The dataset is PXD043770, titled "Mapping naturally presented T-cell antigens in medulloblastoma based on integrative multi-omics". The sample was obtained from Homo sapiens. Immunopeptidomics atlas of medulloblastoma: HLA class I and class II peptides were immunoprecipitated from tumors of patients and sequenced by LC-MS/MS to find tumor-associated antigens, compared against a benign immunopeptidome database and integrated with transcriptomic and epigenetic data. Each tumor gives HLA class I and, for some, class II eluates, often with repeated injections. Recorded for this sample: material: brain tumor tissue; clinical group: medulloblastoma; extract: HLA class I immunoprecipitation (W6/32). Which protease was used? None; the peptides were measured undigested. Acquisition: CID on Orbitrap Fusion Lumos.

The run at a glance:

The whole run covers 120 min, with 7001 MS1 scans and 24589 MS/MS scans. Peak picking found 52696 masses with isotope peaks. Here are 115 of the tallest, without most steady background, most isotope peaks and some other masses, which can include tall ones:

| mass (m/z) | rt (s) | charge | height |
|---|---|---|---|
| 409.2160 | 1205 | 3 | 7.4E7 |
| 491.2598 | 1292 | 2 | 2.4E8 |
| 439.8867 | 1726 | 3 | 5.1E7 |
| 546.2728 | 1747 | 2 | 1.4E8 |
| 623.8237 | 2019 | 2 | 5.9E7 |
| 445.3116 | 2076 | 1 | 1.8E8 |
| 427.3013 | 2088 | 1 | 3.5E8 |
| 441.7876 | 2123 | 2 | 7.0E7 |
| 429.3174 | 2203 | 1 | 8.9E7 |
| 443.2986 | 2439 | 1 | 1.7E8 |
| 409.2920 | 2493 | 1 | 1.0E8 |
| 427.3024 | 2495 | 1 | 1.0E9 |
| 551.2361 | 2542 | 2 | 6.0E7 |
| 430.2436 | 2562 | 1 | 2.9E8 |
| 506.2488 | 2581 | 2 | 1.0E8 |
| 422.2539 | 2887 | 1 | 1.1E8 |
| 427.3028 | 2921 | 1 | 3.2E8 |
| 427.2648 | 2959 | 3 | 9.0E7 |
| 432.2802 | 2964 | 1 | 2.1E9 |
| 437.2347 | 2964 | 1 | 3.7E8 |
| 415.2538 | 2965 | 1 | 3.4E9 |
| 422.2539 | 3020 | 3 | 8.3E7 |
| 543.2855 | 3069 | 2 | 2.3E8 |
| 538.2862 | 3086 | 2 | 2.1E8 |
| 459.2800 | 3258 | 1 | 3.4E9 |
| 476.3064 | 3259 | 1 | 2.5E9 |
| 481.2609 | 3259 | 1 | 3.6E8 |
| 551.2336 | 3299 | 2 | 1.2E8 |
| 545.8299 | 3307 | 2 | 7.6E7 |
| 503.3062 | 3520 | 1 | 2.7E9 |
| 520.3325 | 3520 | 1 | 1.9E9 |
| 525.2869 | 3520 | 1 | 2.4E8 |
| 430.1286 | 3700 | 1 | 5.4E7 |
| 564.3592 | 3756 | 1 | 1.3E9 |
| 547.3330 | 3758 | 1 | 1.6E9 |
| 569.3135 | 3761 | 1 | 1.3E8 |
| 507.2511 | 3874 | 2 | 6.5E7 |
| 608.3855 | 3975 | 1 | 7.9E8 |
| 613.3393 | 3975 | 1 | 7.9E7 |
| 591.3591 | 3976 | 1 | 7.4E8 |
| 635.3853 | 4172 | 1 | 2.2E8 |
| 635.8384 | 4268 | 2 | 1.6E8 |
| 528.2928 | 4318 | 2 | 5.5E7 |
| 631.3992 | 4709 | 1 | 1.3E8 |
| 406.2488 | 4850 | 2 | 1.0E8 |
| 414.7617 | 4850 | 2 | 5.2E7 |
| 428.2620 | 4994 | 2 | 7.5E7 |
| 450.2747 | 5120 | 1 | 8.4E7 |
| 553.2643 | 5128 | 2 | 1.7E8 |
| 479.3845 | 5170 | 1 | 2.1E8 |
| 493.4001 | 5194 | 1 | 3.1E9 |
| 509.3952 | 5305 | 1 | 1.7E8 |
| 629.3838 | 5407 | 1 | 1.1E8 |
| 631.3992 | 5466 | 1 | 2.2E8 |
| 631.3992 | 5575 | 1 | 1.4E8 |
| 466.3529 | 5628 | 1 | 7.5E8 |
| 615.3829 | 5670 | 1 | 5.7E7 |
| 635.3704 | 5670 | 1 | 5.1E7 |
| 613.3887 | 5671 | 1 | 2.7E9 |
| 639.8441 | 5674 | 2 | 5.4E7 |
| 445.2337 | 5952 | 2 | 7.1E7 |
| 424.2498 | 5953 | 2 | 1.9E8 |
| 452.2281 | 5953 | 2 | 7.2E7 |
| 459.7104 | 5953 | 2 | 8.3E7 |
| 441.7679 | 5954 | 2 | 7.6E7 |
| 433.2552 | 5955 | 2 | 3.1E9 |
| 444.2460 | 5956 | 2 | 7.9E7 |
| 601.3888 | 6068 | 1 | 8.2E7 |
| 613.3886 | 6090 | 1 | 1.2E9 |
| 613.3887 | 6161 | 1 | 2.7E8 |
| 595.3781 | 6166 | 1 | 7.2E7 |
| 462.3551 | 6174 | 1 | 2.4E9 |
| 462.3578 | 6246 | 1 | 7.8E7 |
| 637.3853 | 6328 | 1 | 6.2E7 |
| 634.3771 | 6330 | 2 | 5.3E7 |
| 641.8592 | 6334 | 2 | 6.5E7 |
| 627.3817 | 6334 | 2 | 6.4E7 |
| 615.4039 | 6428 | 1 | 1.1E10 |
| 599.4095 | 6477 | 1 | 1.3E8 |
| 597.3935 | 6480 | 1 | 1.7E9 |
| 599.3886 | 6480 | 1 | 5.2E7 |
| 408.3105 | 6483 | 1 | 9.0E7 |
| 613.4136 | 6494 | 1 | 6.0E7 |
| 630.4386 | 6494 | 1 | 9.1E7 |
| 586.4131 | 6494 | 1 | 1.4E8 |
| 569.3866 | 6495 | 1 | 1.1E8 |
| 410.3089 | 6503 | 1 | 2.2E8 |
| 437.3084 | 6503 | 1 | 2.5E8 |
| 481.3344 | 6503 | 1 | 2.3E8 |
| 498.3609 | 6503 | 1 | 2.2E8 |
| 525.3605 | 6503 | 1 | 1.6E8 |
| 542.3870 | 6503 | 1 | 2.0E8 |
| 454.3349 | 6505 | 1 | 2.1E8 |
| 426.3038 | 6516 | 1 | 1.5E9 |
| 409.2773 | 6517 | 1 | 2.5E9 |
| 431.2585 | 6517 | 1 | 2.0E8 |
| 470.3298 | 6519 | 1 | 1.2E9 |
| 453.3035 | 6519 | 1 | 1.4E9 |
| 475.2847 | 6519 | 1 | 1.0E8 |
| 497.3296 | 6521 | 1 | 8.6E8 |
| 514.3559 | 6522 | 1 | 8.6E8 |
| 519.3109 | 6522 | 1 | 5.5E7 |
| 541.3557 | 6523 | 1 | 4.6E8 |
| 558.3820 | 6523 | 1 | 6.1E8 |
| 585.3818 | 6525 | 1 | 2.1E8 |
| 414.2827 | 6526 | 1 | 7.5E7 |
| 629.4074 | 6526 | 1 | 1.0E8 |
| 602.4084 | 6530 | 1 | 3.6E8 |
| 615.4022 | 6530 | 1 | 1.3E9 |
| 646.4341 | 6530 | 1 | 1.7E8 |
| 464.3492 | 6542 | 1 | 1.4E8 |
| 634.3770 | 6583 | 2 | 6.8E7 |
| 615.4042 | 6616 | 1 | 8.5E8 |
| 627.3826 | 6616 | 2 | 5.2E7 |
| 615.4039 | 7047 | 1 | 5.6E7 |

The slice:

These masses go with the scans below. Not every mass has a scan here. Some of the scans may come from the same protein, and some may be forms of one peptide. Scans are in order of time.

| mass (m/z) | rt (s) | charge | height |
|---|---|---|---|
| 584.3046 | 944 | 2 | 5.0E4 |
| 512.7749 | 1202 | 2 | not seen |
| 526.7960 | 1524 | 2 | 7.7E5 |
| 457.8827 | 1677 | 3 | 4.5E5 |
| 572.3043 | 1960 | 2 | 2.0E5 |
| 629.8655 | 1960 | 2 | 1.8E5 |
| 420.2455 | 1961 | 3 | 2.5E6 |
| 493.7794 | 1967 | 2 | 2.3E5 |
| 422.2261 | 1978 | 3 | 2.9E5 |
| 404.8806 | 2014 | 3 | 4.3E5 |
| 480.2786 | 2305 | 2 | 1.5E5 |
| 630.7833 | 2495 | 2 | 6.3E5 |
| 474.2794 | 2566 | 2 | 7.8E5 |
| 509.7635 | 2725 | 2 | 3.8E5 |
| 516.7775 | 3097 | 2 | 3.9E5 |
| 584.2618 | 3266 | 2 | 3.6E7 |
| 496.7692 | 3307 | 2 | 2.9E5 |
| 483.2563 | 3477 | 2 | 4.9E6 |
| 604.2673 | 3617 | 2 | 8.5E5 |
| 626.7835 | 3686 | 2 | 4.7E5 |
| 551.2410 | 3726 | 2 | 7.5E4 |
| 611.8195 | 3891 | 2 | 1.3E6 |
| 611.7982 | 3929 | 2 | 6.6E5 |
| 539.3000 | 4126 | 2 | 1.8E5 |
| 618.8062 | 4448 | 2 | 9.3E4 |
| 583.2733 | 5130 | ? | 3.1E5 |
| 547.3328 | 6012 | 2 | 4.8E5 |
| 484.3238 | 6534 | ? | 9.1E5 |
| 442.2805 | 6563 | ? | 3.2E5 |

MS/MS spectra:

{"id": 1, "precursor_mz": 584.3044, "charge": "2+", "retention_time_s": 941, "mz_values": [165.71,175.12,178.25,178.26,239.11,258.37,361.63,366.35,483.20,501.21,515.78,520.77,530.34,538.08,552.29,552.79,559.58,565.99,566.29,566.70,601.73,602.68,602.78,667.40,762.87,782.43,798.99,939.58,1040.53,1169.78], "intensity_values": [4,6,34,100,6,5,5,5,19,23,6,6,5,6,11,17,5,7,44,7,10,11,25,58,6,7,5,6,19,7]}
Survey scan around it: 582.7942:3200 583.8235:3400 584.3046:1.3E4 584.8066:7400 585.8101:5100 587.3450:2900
Sequences that fit:
1) HTFDHINKR | secure, 99%
Source protein: E3 ubiquitin-protein ligase UBR3 (UBR3, Q6ZT12)
Assignments: y1+ 175.12; y4+ 530.34; y5+ 667.40; y6+ 782.43; y8++ 515.78; b2+ 239.11; b4+ 501.21; b4-H2O+ 483.20

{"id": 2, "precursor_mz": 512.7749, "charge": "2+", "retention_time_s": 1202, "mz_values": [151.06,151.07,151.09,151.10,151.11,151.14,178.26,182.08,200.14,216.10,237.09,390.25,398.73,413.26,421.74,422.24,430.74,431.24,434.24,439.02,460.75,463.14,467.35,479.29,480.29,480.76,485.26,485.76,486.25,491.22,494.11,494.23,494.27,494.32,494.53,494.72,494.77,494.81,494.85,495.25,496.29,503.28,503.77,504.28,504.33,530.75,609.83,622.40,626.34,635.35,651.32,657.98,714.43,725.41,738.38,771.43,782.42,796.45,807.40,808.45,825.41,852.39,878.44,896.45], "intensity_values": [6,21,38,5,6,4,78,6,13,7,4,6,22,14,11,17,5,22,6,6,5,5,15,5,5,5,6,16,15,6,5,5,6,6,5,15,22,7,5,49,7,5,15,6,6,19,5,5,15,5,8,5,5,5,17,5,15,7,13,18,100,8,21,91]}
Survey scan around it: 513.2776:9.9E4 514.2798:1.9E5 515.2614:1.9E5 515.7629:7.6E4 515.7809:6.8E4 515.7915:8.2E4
Sequences that fit: none found

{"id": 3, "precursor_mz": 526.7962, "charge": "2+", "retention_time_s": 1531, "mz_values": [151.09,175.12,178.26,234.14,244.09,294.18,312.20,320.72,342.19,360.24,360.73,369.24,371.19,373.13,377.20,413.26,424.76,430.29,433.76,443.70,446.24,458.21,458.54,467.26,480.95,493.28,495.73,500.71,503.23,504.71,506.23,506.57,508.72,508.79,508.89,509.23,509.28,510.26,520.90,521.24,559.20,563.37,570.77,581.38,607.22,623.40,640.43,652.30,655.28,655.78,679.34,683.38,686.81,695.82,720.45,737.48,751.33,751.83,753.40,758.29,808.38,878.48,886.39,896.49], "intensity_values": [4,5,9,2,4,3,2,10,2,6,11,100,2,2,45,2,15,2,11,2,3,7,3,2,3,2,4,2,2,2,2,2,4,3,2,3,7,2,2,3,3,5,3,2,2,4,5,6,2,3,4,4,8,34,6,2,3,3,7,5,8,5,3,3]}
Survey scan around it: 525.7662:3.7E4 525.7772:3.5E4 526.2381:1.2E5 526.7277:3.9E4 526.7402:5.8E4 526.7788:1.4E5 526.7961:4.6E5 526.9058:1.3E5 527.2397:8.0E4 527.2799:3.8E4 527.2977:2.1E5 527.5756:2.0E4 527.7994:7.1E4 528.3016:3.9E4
Sequences that fit:
1) GEEPPIVRR | secure, 99%
Source protein: FERM domain-containing protein 4A (FRMD4A, Q9P2Q2)
Assignments: y1+ 175.12; y3+ 430.29; y5+ 640.43; y5++ 320.72; y6+ 737.48; y6++ 369.24; y7++ 433.76; b8+ 878.48; y3-NH3+ 413.26; y5-NH3+ 623.40; y5-NH3++ 312.20; y6-NH3+ 720.45; y6-NH3++ 360.73; y7-H2O++ 424.76; PPIVR internal 563.37

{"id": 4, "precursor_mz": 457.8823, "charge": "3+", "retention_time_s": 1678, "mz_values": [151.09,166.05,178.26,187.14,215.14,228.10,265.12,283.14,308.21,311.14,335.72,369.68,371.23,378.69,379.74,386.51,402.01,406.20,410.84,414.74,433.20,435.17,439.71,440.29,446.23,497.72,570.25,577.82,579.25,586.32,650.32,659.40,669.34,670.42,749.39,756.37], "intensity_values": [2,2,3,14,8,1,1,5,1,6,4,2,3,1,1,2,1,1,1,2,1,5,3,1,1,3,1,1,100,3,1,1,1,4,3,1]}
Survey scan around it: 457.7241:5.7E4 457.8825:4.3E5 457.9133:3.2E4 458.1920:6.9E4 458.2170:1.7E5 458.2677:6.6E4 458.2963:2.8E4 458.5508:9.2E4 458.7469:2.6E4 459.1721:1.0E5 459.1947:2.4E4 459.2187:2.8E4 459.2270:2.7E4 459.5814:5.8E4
Sequences that fit:
1) TIYEDRGMSSGR | probable, 90%
Source protein: Golgin subfamily A member 7 (GOLGA7, Q7Z5G4)
Assignments: y4+ 406.20; y8++ 433.20; y9++ 497.72; y10++ 579.25; y10+++ 386.51; b2+ 215.14; y3-H2O++ 151.09; y10-H2O++ 570.25; a2+ 187.14

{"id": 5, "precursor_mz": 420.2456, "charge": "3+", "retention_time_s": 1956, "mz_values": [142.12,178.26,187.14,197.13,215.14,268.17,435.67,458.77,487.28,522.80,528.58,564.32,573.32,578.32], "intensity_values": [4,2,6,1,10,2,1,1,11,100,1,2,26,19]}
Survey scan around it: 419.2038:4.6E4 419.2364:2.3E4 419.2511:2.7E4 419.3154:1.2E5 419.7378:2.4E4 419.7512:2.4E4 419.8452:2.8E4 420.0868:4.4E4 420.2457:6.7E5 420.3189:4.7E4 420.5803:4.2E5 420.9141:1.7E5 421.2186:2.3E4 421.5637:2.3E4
Sequences that fit:
1) ITAGGSLRSIQR | probable, 90%
Source protein: Gamma-secretase subunit APH-1A (APH1A, Q96BI3)
Assignments: y8++ 458.77; y9++ 487.28; y10++ 522.80; y11++ 573.32; b2+ 215.14; y11-H2O++ 564.32; b2-H2O+ 197.13; b3-H2O+ 268.17; a2+ 187.14

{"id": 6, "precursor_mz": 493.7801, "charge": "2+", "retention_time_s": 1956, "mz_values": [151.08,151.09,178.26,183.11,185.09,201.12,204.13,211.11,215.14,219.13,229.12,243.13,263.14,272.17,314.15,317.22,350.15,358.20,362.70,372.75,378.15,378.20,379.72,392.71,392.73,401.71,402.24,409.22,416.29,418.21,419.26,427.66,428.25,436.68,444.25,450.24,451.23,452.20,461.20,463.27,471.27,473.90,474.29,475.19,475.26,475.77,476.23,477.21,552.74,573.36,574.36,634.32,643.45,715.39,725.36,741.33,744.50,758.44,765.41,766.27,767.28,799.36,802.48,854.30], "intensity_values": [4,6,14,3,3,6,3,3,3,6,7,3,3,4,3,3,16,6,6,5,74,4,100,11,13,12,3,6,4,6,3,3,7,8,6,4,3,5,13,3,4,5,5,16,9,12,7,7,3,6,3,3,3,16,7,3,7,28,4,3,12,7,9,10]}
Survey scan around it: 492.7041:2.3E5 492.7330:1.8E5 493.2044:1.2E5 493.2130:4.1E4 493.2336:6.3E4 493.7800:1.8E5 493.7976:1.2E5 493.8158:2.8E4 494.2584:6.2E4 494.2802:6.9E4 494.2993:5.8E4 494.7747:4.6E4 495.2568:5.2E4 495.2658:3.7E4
Sequences that fit:
1) EVPSGTVIGK | probable, 90%
Source protein: Protocadherin-12 (PCDH12, Q9NPG4)
Assignments: y2+ 204.13; y3+ 317.22; y4+ 416.29; y6+ 574.36; y8+ 758.44; y8++ 379.72; b2+ 229.12; b2-H2O+ 211.11; b8-H2O+ 765.41; a2+ 201.12

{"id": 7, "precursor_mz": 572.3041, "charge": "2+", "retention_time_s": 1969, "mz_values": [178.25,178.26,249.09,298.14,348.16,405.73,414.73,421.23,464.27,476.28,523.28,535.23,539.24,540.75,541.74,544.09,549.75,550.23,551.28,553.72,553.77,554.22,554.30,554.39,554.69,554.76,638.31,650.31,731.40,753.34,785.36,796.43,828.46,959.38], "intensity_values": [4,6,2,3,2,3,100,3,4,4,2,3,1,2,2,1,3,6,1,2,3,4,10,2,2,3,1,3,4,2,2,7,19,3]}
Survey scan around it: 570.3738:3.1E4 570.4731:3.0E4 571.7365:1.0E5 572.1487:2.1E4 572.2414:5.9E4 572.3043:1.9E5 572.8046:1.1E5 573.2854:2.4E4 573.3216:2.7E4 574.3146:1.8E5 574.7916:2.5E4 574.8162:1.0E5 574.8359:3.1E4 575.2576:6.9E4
Sequences that fit:
1) ESVPPGTTISR | probable, 90%
Source protein: Polyamine-modulated factor 1 (PMF1, Q6P1K2)
Assignments: y4+ 476.28; y7+ 731.40; y8+ 828.46; y8++ 414.73; y9++ 464.27; y8-H2O++ 405.73; b3-H2O+ 298.14; b7-H2O+ 650.31

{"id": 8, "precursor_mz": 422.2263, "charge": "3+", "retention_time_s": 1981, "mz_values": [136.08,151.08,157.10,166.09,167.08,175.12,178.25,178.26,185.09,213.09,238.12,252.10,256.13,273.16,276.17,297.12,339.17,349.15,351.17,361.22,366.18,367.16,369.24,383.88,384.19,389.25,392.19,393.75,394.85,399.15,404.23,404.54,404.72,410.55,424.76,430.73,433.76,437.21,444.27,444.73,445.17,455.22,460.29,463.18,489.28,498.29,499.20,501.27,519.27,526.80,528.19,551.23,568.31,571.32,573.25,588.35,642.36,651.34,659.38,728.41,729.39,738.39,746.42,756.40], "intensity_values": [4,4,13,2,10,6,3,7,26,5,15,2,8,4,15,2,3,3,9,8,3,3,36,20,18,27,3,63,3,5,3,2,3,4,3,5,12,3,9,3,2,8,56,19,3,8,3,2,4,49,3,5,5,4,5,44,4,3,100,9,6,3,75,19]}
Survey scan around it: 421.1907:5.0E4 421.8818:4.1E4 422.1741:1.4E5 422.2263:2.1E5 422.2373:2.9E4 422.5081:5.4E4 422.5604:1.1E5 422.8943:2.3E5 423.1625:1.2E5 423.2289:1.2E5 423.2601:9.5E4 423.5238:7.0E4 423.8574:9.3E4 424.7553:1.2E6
Relative to scan 3, this peptide measures about 212.08 Da heavier. The peaks in common include scan 3's y1+, y6++ and y7++.
Sequences that fit:
1) DPGEEPPIVRR | secure, 99%
Source protein: FERM domain-containing protein 4A (FRMD4A, Q9P2Q2)
Assignments: y1+ 175.12; y6++ 369.24; y7++ 433.76; y8++ 498.29; y9++ 526.80; y10+++ 383.88; b2+ 213.09; b4+ 399.15; b5+ 528.19; y7-H2O++ 424.76; y8-H2O++ 489.28; b3-H2O+ 252.10; a2+ 185.09

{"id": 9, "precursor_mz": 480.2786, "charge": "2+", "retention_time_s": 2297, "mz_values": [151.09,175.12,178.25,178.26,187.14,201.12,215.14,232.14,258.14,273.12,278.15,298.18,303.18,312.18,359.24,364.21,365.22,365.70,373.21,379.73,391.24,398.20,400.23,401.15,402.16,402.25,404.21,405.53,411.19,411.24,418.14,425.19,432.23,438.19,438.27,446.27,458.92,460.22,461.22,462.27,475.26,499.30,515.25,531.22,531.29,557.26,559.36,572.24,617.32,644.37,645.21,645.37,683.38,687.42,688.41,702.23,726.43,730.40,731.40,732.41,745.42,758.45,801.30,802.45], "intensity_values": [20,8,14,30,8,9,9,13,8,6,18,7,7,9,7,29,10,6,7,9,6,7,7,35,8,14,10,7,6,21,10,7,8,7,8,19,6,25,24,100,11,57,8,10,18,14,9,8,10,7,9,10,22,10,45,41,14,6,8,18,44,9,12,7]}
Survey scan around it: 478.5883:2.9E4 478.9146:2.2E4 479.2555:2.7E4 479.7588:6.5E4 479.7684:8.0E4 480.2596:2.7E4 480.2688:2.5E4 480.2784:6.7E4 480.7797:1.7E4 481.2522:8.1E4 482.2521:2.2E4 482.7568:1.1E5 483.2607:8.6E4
Sequences that fit:
1) LTTLEVAGR | secure, 99%
Source protein: Ubiquitin-like FUBI-ribosomal protein eS30 fusion protein (FAU, P62861)
Assignments: y1+ 175.12; y2+ 232.14; y3+ 303.18; y4+ 402.25; y5+ 531.29; y6+ 644.37; y7+ 745.42; y7++ 373.21; b2+ 215.14; y7-H2O++ 364.21; b3-H2O+ 298.18; a2+ 187.14

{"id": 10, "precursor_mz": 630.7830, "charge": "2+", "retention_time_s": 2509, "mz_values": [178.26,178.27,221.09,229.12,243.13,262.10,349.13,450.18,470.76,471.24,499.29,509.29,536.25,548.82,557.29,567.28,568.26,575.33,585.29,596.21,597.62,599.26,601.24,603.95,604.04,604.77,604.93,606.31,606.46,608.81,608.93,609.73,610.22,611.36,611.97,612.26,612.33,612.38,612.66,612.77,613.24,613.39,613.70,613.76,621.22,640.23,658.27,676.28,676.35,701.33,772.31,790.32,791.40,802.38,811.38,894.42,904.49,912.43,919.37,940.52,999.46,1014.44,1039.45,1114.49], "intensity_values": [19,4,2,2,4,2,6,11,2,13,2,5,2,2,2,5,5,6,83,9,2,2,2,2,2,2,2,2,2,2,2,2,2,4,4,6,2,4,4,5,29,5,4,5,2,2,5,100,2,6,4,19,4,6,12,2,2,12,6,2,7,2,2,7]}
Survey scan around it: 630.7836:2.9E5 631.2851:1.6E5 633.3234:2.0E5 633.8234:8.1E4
Sequences that fit:
1) VEIENPETSDQ | secure, 99%
Source protein: Glycophorin-A (GYPA, P02724)
Assignments: y2+ 262.10; y3+ 349.13; y4+ 450.18; y6+ 676.28; y7+ 790.32; y8+ 919.37; b2+ 229.12; b4+ 471.24; b5+ 585.29; b7+ 811.38; b8+ 912.43; b9+ 999.46; b10+ 1114.49; y6-H2O+ 658.27; y7-H2O+ 772.31; y9-H2O+ 1014.44; b5-H2O+ 567.28; b5-NH3+ 568.26; b8-H2O+ 894.42; a5+ 557.29; EI internal 243.13

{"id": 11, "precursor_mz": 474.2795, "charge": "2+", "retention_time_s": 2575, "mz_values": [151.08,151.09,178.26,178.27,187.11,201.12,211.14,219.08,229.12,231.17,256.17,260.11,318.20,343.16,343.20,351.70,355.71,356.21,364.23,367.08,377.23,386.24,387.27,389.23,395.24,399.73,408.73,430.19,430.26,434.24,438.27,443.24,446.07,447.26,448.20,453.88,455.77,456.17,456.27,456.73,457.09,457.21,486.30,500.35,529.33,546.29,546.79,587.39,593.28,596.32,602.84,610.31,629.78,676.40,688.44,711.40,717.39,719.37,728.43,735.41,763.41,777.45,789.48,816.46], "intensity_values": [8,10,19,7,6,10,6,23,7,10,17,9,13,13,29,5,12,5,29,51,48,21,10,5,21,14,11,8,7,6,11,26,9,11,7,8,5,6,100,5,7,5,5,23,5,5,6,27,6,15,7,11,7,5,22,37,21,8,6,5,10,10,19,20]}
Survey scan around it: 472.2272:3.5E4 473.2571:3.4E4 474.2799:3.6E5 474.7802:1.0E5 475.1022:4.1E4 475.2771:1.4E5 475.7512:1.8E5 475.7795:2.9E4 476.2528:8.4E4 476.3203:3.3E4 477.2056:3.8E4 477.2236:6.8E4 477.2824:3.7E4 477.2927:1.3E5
Sequences that fit:
1) SATTSLRVL | secure, 99%
Source protein: Beta-alanine-activating enzyme (AASDH, Q4L235)
Assignments: y2+ 231.17; y3+ 387.27; y4+ 500.35; y5+ 587.39; y6+ 688.44; y7+ 789.48; y7++ 395.24; b5+ 448.20; b7+ 717.39; b8+ 816.46; b8++ 408.73; y7-H2O++ 386.24; b4-H2O+ 343.16; b5-H2O+ 430.19; b8-H2O++ 399.73

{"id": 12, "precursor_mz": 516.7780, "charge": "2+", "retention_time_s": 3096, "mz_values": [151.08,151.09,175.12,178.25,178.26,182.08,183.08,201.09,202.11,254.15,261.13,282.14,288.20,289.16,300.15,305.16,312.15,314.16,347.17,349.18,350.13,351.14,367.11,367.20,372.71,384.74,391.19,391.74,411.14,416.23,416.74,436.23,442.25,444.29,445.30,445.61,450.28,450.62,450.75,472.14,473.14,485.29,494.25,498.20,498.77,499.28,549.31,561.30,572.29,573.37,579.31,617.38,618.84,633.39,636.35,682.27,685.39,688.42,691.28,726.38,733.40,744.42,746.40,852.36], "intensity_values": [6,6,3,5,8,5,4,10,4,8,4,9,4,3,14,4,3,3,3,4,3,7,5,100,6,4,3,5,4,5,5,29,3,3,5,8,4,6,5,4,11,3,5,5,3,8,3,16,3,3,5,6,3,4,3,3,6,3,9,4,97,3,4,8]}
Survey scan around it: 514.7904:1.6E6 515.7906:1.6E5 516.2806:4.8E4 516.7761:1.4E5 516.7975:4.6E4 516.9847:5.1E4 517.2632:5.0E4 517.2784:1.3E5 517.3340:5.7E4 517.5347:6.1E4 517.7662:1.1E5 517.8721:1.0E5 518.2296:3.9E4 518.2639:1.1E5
Sequences that fit:
1) EAVPSIFNR | secure, 99%
Source protein: Semaphorin-6A (SEMA6A, Q9H2E6)
Assignments: y1+ 175.12; y2+ 289.16; y3+ 436.23; y4+ 549.31; y5+ 636.35; y6+ 733.40; y6++ 367.20; y7++ 416.74; b2+ 201.09; b3+ 300.15; b2-H2O+ 183.08; b3-H2O+ 282.14; b6-H2O+ 579.31; b7-H2O+ 726.38

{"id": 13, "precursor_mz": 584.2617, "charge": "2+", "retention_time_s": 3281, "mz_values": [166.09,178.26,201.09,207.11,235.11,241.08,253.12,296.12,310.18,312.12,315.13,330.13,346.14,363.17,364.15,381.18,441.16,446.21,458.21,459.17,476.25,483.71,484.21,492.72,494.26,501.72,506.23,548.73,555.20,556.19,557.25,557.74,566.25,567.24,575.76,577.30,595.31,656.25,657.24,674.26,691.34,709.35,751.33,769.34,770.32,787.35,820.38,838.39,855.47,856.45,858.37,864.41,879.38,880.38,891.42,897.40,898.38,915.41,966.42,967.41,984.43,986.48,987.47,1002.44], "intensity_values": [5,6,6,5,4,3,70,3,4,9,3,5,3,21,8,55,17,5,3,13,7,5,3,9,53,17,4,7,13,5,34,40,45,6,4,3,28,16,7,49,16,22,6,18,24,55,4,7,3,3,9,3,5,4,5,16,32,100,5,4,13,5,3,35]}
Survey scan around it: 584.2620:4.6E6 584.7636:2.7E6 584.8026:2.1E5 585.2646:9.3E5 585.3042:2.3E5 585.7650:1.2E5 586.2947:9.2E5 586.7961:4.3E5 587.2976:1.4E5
Sequences that fit:
1) EEAENTLQSF | secure, 99%
Source protein: Vimentin (VIM, P08670)
Assignments: y1+ 166.09; y2+ 253.12; y3+ 381.18; y4+ 494.26; y5+ 595.31; y6+ 709.35; y7+ 838.39; b3+ 330.13; b4+ 459.17; b6+ 674.26; b7+ 787.35; b8+ 915.41; b9+ 1002.44; y2-H2O+ 235.11; y3-H2O+ 363.17; y3-NH3+ 364.15; y4-H2O+ 476.25; y5-H2O+ 577.30; y6-H2O+ 691.34; y7-H2O+ 820.38; y8-H2O+ 891.42; b2-H2O+ 241.08; b3-H2O+ 312.12; b4-H2O+ 441.16; b5-H2O+ 555.20; b5-NH3+ 556.19; b6-H2O+ 656.25; b7-H2O+ 769.34; b7-NH3+ 770.32; b8-H2O+ 897.40; b8-NH3+ 898.38; b9-H2O+ 984.43; EA internal 201.09; AEN internal 315.13

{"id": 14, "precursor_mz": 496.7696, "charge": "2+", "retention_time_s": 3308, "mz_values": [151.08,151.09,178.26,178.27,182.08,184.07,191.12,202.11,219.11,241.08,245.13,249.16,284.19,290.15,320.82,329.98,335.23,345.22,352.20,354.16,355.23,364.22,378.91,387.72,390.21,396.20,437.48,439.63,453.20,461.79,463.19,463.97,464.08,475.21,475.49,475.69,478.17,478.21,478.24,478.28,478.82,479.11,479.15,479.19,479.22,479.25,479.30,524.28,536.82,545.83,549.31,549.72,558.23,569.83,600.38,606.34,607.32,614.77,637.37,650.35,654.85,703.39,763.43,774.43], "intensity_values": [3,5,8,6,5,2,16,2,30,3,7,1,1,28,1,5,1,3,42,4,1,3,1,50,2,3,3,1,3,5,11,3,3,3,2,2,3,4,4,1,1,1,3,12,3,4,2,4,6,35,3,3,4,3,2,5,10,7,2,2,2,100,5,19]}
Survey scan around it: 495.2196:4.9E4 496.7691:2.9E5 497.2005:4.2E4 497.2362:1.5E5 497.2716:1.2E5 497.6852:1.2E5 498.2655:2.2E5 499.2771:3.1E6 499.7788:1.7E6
Sequences that fit:
1) FAAPGGFLGR | secure, 99%
Source protein: SHC-transforming protein 2 (SHC2, P98077)
Assignments: y3+ 345.22; y5+ 549.31; y6+ 606.34; y7+ 703.39; y7++ 352.20; y8+ 774.43; y8++ 387.72; b2+ 219.11; b3+ 290.15; a2+ 191.12

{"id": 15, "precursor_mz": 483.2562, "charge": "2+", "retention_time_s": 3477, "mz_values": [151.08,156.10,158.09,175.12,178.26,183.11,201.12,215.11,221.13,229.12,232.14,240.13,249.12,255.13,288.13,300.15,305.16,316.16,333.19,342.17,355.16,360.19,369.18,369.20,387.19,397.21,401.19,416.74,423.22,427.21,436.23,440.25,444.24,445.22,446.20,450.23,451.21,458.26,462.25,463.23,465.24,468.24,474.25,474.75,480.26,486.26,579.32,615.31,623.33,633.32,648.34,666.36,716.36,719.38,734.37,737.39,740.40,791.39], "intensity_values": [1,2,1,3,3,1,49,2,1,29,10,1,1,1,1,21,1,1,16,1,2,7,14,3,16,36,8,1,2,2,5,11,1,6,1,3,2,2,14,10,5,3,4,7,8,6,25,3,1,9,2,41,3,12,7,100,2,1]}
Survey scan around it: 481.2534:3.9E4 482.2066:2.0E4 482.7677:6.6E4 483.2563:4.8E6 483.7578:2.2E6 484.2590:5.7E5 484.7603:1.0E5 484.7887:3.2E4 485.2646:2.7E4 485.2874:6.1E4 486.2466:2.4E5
Sequences that fit:
1) DIASVFTGR | secure, 99%
Source protein: Semaphorin-6A (SEMA6A, Q9H2E6)
Assignments: y1+ 175.12; y2+ 232.14; y3+ 333.19; y4+ 480.26; y5+ 579.32; y6+ 666.36; y7+ 737.39; y7++ 369.20; b2+ 229.12; b3+ 300.15; b4+ 387.19; b5+ 486.26; b6+ 633.32; b7+ 734.37; b8+ 791.39; y1-NH3+ 158.09; y2-NH3+ 215.11; y3-NH3+ 316.16; y4-H2O+ 462.25; y4-NH3+ 463.23; y6-H2O+ 648.34; y7-H2O+ 719.38; y7-H2O++ 360.19; y8-H2O++ 416.74; b4-H2O+ 369.18; b5-H2O+ 468.24; b6-H2O+ 615.31; b7-H2O+ 716.36; a2+ 201.12; a5+ 458.26; p-H2O++ 474.25; FT-CO internal 221.13; FT internal 249.12

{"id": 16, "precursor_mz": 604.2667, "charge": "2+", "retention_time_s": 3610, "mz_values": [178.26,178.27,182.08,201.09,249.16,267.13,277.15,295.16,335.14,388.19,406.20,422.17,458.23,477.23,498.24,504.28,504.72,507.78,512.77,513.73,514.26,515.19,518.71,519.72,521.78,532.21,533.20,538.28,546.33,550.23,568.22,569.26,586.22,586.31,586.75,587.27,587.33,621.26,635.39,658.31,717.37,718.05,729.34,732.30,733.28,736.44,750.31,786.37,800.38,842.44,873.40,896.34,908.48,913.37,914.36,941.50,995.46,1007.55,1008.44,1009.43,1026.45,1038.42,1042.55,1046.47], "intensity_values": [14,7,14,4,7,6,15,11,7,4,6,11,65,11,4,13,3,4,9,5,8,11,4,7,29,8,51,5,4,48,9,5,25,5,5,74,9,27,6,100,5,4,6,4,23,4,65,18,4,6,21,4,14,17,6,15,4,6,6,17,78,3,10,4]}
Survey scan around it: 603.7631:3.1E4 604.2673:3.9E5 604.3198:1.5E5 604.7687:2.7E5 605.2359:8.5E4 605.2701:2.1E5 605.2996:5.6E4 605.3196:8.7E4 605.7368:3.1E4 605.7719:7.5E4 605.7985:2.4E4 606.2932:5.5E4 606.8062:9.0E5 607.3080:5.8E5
Sequences that fit:
1) GNYSGAAEYLY | secure, 99%
Source protein: Eukaryotic translation initiation factor 3 subunit E (EIF3E, P60228)
Assignments: y1+ 182.08; y2+ 295.16; y3+ 458.23; y4+ 587.27; y5+ 658.31; y6+ 729.34; y7+ 786.37; y8+ 873.40; b3+ 335.14; b4+ 422.17; b6+ 550.23; b7+ 621.26; b8+ 750.31; b9+ 913.37; b10+ 1026.45; y2-H2O+ 277.15; y4-H2O+ 569.26; b6-H2O+ 532.21; b6-NH3+ 533.20; b8-H2O+ 732.30; b8-NH3+ 733.28; b9-NH3+ 896.34; b10-H2O+ 1008.44; b10-NH3+ 1009.43; EYL-H2O internal 388.19; EYL internal 406.20; AEYL internal 477.23
Probable second peptide in the scan: AEVGDTIRVTF, 2+, precursor 604.32. Ions: b2+ 201.09; y2+ 267.13; y5+ 635.39; y6+ 736.44; b8+ 842.44; y8+ 908.48; b9+ 941.50; y9+ 1007.55; b10+ 1042.55

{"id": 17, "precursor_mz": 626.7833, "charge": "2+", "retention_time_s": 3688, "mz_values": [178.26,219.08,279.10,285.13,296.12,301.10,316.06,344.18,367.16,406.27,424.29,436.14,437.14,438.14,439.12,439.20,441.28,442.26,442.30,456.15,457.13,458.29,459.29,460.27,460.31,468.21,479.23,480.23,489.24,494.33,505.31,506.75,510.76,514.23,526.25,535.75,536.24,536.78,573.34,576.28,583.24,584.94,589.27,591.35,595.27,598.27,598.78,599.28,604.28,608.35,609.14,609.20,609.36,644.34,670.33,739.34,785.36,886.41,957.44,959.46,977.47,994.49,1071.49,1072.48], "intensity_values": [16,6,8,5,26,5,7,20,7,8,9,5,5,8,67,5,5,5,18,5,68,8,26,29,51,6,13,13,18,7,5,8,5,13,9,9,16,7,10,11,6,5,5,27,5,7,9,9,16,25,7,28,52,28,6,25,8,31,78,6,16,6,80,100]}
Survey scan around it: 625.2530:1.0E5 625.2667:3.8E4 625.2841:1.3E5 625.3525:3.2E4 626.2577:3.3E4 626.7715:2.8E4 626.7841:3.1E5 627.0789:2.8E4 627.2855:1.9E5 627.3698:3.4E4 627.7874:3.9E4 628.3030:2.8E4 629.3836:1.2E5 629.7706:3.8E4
Sequences that fit:
1) [Gln->pyro-Glu]-QELNDRFANY | secure, 99%
Source protein: Vimentin (VIM, P08670) (or a close relative)
Assignments: y2+ 296.12; y3+ 367.16; y4+ 514.23; y5+ 670.33; y6+ 785.36; y8++ 506.75; b4+ 468.21; b5+ 583.24; b6+ 739.34; b7+ 886.41; b8+ 957.44; b8++ 479.23; b9+ 1071.49; b9++ 536.24; y2-NH3+ 279.10

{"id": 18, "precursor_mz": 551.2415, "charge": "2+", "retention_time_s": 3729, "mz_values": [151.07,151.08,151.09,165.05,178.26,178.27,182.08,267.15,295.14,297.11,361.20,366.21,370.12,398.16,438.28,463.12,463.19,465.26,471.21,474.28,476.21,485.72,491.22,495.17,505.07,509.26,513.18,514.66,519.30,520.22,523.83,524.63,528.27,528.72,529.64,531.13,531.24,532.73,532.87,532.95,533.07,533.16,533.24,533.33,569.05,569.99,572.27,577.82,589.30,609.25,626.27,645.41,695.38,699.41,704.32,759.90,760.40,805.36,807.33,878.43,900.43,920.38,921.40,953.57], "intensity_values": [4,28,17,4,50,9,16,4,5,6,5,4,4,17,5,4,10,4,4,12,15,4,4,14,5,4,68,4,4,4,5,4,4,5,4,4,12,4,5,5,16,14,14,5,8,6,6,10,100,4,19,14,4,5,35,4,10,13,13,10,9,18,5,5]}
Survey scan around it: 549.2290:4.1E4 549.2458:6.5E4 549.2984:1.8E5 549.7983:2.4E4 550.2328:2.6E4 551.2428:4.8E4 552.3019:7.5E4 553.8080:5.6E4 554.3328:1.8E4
Sequences that fit:
1) AEFQIDDTY | secure, 98%
Source protein: GTP-binding protein 1 (GTPBP1, O00178)
Assignments: y1+ 182.08; y3+ 398.16; y4+ 513.18; y5+ 626.27; b4+ 476.21; b5+ 589.30; b6+ 704.32; y4-H2O+ 495.17; b5-NH3+ 572.27

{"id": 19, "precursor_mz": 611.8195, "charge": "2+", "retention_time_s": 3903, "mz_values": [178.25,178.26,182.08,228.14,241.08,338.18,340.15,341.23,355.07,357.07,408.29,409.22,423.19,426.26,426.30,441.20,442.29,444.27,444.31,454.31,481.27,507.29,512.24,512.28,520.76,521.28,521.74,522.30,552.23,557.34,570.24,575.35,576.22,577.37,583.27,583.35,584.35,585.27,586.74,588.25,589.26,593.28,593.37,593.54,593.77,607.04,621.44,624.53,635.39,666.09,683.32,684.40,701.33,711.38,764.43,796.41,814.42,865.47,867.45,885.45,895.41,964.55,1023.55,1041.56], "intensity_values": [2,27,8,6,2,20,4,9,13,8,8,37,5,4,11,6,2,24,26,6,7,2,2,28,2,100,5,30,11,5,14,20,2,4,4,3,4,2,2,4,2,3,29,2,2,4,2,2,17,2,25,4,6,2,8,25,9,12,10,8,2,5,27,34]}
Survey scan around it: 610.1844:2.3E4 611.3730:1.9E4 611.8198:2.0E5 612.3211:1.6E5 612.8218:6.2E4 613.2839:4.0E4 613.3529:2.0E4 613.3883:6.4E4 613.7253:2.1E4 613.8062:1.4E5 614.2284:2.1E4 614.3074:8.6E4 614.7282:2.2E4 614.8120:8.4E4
Sequences that fit:
1) EEVTELLARY | secure, 99%
Source protein: DNA-directed RNA polymerases I, II, and III subunit RPABC1 (POLR2E, P19388)
Assignments: y1+ 182.08; y2+ 338.18; y3+ 409.22; y4+ 522.30; y5+ 635.39; y6+ 764.43; y7+ 865.47; y8+ 964.55; b5+ 588.25; b6+ 701.33; b7+ 814.42; b8+ 885.45; b9+ 1041.56; b9++ 521.28; b2-H2O+ 241.08; b3-H2O+ 340.15; b4-H2O+ 441.20; b5-H2O+ 570.24; b6-H2O+ 683.32; b7-H2O+ 796.41; b8-H2O+ 867.45; b9-H2O+ 1023.55; b9-H2O++ 512.28; AR internal 228.14; LAR internal 341.23; LLAR internal 454.31

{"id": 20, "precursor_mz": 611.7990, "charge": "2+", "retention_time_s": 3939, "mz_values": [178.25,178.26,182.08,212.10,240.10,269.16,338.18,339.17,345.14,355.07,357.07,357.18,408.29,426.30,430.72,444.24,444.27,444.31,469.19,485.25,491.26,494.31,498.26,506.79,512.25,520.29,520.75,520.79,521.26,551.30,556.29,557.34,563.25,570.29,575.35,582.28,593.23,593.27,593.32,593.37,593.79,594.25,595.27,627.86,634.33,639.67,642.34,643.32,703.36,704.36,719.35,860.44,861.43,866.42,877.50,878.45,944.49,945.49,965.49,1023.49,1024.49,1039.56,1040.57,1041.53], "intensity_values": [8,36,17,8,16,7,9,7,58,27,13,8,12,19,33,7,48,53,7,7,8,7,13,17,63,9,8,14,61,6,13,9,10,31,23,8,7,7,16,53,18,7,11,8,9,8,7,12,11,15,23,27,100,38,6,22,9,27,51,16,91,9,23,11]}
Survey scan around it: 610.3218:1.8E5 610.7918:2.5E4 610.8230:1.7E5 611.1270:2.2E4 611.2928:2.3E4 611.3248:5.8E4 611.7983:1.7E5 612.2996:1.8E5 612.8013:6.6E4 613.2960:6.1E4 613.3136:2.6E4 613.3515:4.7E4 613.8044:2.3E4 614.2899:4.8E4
Sequences that fit:
1) QEVFRFAYY | secure, 99%
Source protein: Gamma-secretase subunit APH-1A (APH1A, Q96BI3)
Assignments: y1+ 182.08; y2+ 345.14; y4+ 563.25; y5+ 719.35; y6+ 866.42; y7+ 965.49; b3+ 357.18; b7+ 878.45; b8++ 521.26; b2-H2O+ 240.10; b3-H2O+ 339.17; b5-H2O+ 642.34; b5-NH3+ 643.32; b7-H2O+ 860.44; b7-NH3+ 861.43; b7-H2O++ 430.72; b8-NH3+ 1024.49; b8-H2O++ 512.25

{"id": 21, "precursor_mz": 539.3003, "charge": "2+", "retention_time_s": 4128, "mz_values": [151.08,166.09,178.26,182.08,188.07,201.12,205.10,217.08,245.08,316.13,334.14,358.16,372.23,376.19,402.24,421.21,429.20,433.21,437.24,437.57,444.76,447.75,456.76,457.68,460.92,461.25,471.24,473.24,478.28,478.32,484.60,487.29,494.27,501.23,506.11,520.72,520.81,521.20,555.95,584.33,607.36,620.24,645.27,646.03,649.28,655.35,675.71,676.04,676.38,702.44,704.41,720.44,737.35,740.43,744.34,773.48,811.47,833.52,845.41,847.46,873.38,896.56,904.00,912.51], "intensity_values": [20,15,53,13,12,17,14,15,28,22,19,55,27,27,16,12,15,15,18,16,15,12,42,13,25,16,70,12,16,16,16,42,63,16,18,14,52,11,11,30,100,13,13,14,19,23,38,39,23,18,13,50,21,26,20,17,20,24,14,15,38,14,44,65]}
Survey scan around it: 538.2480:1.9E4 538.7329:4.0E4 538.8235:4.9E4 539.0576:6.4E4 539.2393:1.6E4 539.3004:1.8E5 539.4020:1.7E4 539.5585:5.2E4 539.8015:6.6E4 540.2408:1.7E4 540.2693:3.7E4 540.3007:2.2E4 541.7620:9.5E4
Sequences that fit:
1) DELLIRATF | secure, 99%
Source protein: Basement membrane-specific heparan sulfate proteoglycan core protein (HSPG2, P98160)
Assignments: y1+ 166.09; y4+ 494.27; y5+ 607.36; y6+ 720.44; y7+ 833.52; b2+ 245.08; b3+ 358.16; b4+ 471.24; b5+ 584.33; b6+ 740.43; b7+ 811.47; b8+ 912.51; b8++ 456.76; b8-H2O++ 447.75; a2+ 217.08

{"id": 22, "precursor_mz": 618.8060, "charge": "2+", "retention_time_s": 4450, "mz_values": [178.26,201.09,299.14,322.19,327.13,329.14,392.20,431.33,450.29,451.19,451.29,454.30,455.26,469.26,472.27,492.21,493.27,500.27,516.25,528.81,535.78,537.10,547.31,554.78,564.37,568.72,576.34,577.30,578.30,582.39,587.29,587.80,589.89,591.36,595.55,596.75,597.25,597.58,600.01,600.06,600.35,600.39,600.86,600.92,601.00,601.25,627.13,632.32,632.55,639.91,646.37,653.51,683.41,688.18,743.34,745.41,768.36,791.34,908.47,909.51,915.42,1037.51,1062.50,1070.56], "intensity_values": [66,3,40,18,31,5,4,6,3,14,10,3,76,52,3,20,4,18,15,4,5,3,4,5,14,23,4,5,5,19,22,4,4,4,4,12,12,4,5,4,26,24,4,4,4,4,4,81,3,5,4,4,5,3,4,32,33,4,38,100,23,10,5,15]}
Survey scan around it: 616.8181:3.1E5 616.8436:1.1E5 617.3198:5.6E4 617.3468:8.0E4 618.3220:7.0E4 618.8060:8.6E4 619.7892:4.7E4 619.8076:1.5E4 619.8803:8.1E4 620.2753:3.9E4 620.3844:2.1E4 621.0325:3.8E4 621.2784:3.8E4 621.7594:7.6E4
Sequences that fit:
1) GAAEYLYFFR | secure, 99%
Source protein: Eukaryotic translation initiation factor 3 subunit E (EIF3E, P60228)
Assignments: y2+ 322.19; y3+ 469.26; y4+ 632.32; y5+ 745.41; y6+ 908.47; y7+ 1037.51; y8++ 554.78; b4+ 329.14; b5+ 492.21; b7+ 768.36; b8+ 915.42; b9+ 1062.50; b6-H2O+ 587.29

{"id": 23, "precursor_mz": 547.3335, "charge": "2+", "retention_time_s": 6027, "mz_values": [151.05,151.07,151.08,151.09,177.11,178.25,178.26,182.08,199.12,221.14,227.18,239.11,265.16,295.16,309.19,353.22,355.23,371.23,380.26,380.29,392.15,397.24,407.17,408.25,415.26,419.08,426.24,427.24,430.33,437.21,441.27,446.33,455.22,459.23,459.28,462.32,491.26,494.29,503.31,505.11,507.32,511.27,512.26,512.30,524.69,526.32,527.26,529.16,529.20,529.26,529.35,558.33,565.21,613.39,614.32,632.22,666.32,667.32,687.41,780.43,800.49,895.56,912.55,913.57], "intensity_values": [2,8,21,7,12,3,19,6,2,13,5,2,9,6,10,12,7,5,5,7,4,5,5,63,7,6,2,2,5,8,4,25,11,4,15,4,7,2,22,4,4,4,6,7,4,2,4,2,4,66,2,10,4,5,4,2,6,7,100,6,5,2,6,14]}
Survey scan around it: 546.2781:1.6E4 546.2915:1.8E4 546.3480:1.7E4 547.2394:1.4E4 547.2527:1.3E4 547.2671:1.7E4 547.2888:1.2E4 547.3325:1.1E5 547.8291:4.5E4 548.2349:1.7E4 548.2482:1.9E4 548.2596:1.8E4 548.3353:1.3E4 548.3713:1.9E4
Sequences that fit: no confident match

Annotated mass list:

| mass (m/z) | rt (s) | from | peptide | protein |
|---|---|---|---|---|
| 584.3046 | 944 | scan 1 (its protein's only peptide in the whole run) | HTFDHINKR | UBR3 (rests on one peptide) |
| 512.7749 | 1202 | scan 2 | no label | - |
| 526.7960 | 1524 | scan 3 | GEEPPIVRR | FRMD4A |
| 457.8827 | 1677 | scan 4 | TIYEDRGMSSGR | GOLGA7 |
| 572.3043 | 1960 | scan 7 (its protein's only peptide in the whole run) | ESVPPGTTISR | PMF1 (rests on one peptide) |
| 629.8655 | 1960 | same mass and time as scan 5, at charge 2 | ITAGGSLRSIQR | APH1A |
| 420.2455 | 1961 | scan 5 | ITAGGSLRSIQR | APH1A |
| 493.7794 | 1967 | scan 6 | EVPSGTVIGK | PCDH12 |
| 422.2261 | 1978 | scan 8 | DPGEEPPIVRR | FRMD4A |
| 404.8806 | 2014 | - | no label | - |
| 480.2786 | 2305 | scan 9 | LTTLEVAGR | FAU |
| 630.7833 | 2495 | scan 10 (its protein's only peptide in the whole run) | VEIENPETSDQ | GYPA (rests on one peptide) |
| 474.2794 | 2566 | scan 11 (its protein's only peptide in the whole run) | SATTSLRVL | AASDH (rests on one peptide) |
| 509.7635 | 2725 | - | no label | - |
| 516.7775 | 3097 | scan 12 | EAVPSIFNR | SEMA6A |
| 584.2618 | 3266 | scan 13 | EEAENTLQSF | VIM |
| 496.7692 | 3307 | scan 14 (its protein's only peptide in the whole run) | FAAPGGFLGR | SHC2 (rests on one peptide) |
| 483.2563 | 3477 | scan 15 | DIASVFTGR | SEMA6A |
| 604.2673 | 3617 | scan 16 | GNYSGAAEYLY | EIF3E |
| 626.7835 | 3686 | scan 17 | [Gln->pyro-Glu]-QELNDRFANY | VIM (or a close relative) |
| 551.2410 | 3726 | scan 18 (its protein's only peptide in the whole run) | AEFQIDDTY | GTPBP1 (rests on one peptide) |
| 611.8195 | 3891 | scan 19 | EEVTELLARY | POLR2E |
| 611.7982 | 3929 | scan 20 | QEVFRFAYY | APH1A |
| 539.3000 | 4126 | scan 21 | DELLIRATF | HSPG2 |
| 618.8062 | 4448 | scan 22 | GAAEYLYFFR | EIF3E |
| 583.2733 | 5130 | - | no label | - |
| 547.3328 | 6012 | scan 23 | no label | - |
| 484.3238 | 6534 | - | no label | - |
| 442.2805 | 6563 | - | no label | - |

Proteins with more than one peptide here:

- Scans 3 and 8: 2 peptides of FERM domain-containing protein 4A (FRMD4A, Q9P2Q2). These scans cover residues 430-440 of its 1039 residues.
- Scans 5 and 20: 2 peptides of Gamma-secretase subunit APH-1A (APH1A, Q96BI3). These scans cover residues 83-91 and 230-241 of its 265 residues.
- Scans 12 and 15: 2 peptides of Semaphorin-6A (SEMA6A, Q9H2E6). These scans cover residues 334-342 and 400-408 of its 1030 residues.
- Scans 13 and 17: 2 peptides of Vimentin (VIM, P08670). These scans cover residues 108-117 and 197-206 of its 466 residues. 1 of the peptides could also come from a close relative.
- Scans 16 and 22: 2 peptides of Eukaryotic translation initiation factor 3 subunit E (EIF3E, P60228). These scans cover residues 142-155 of its 445 residues.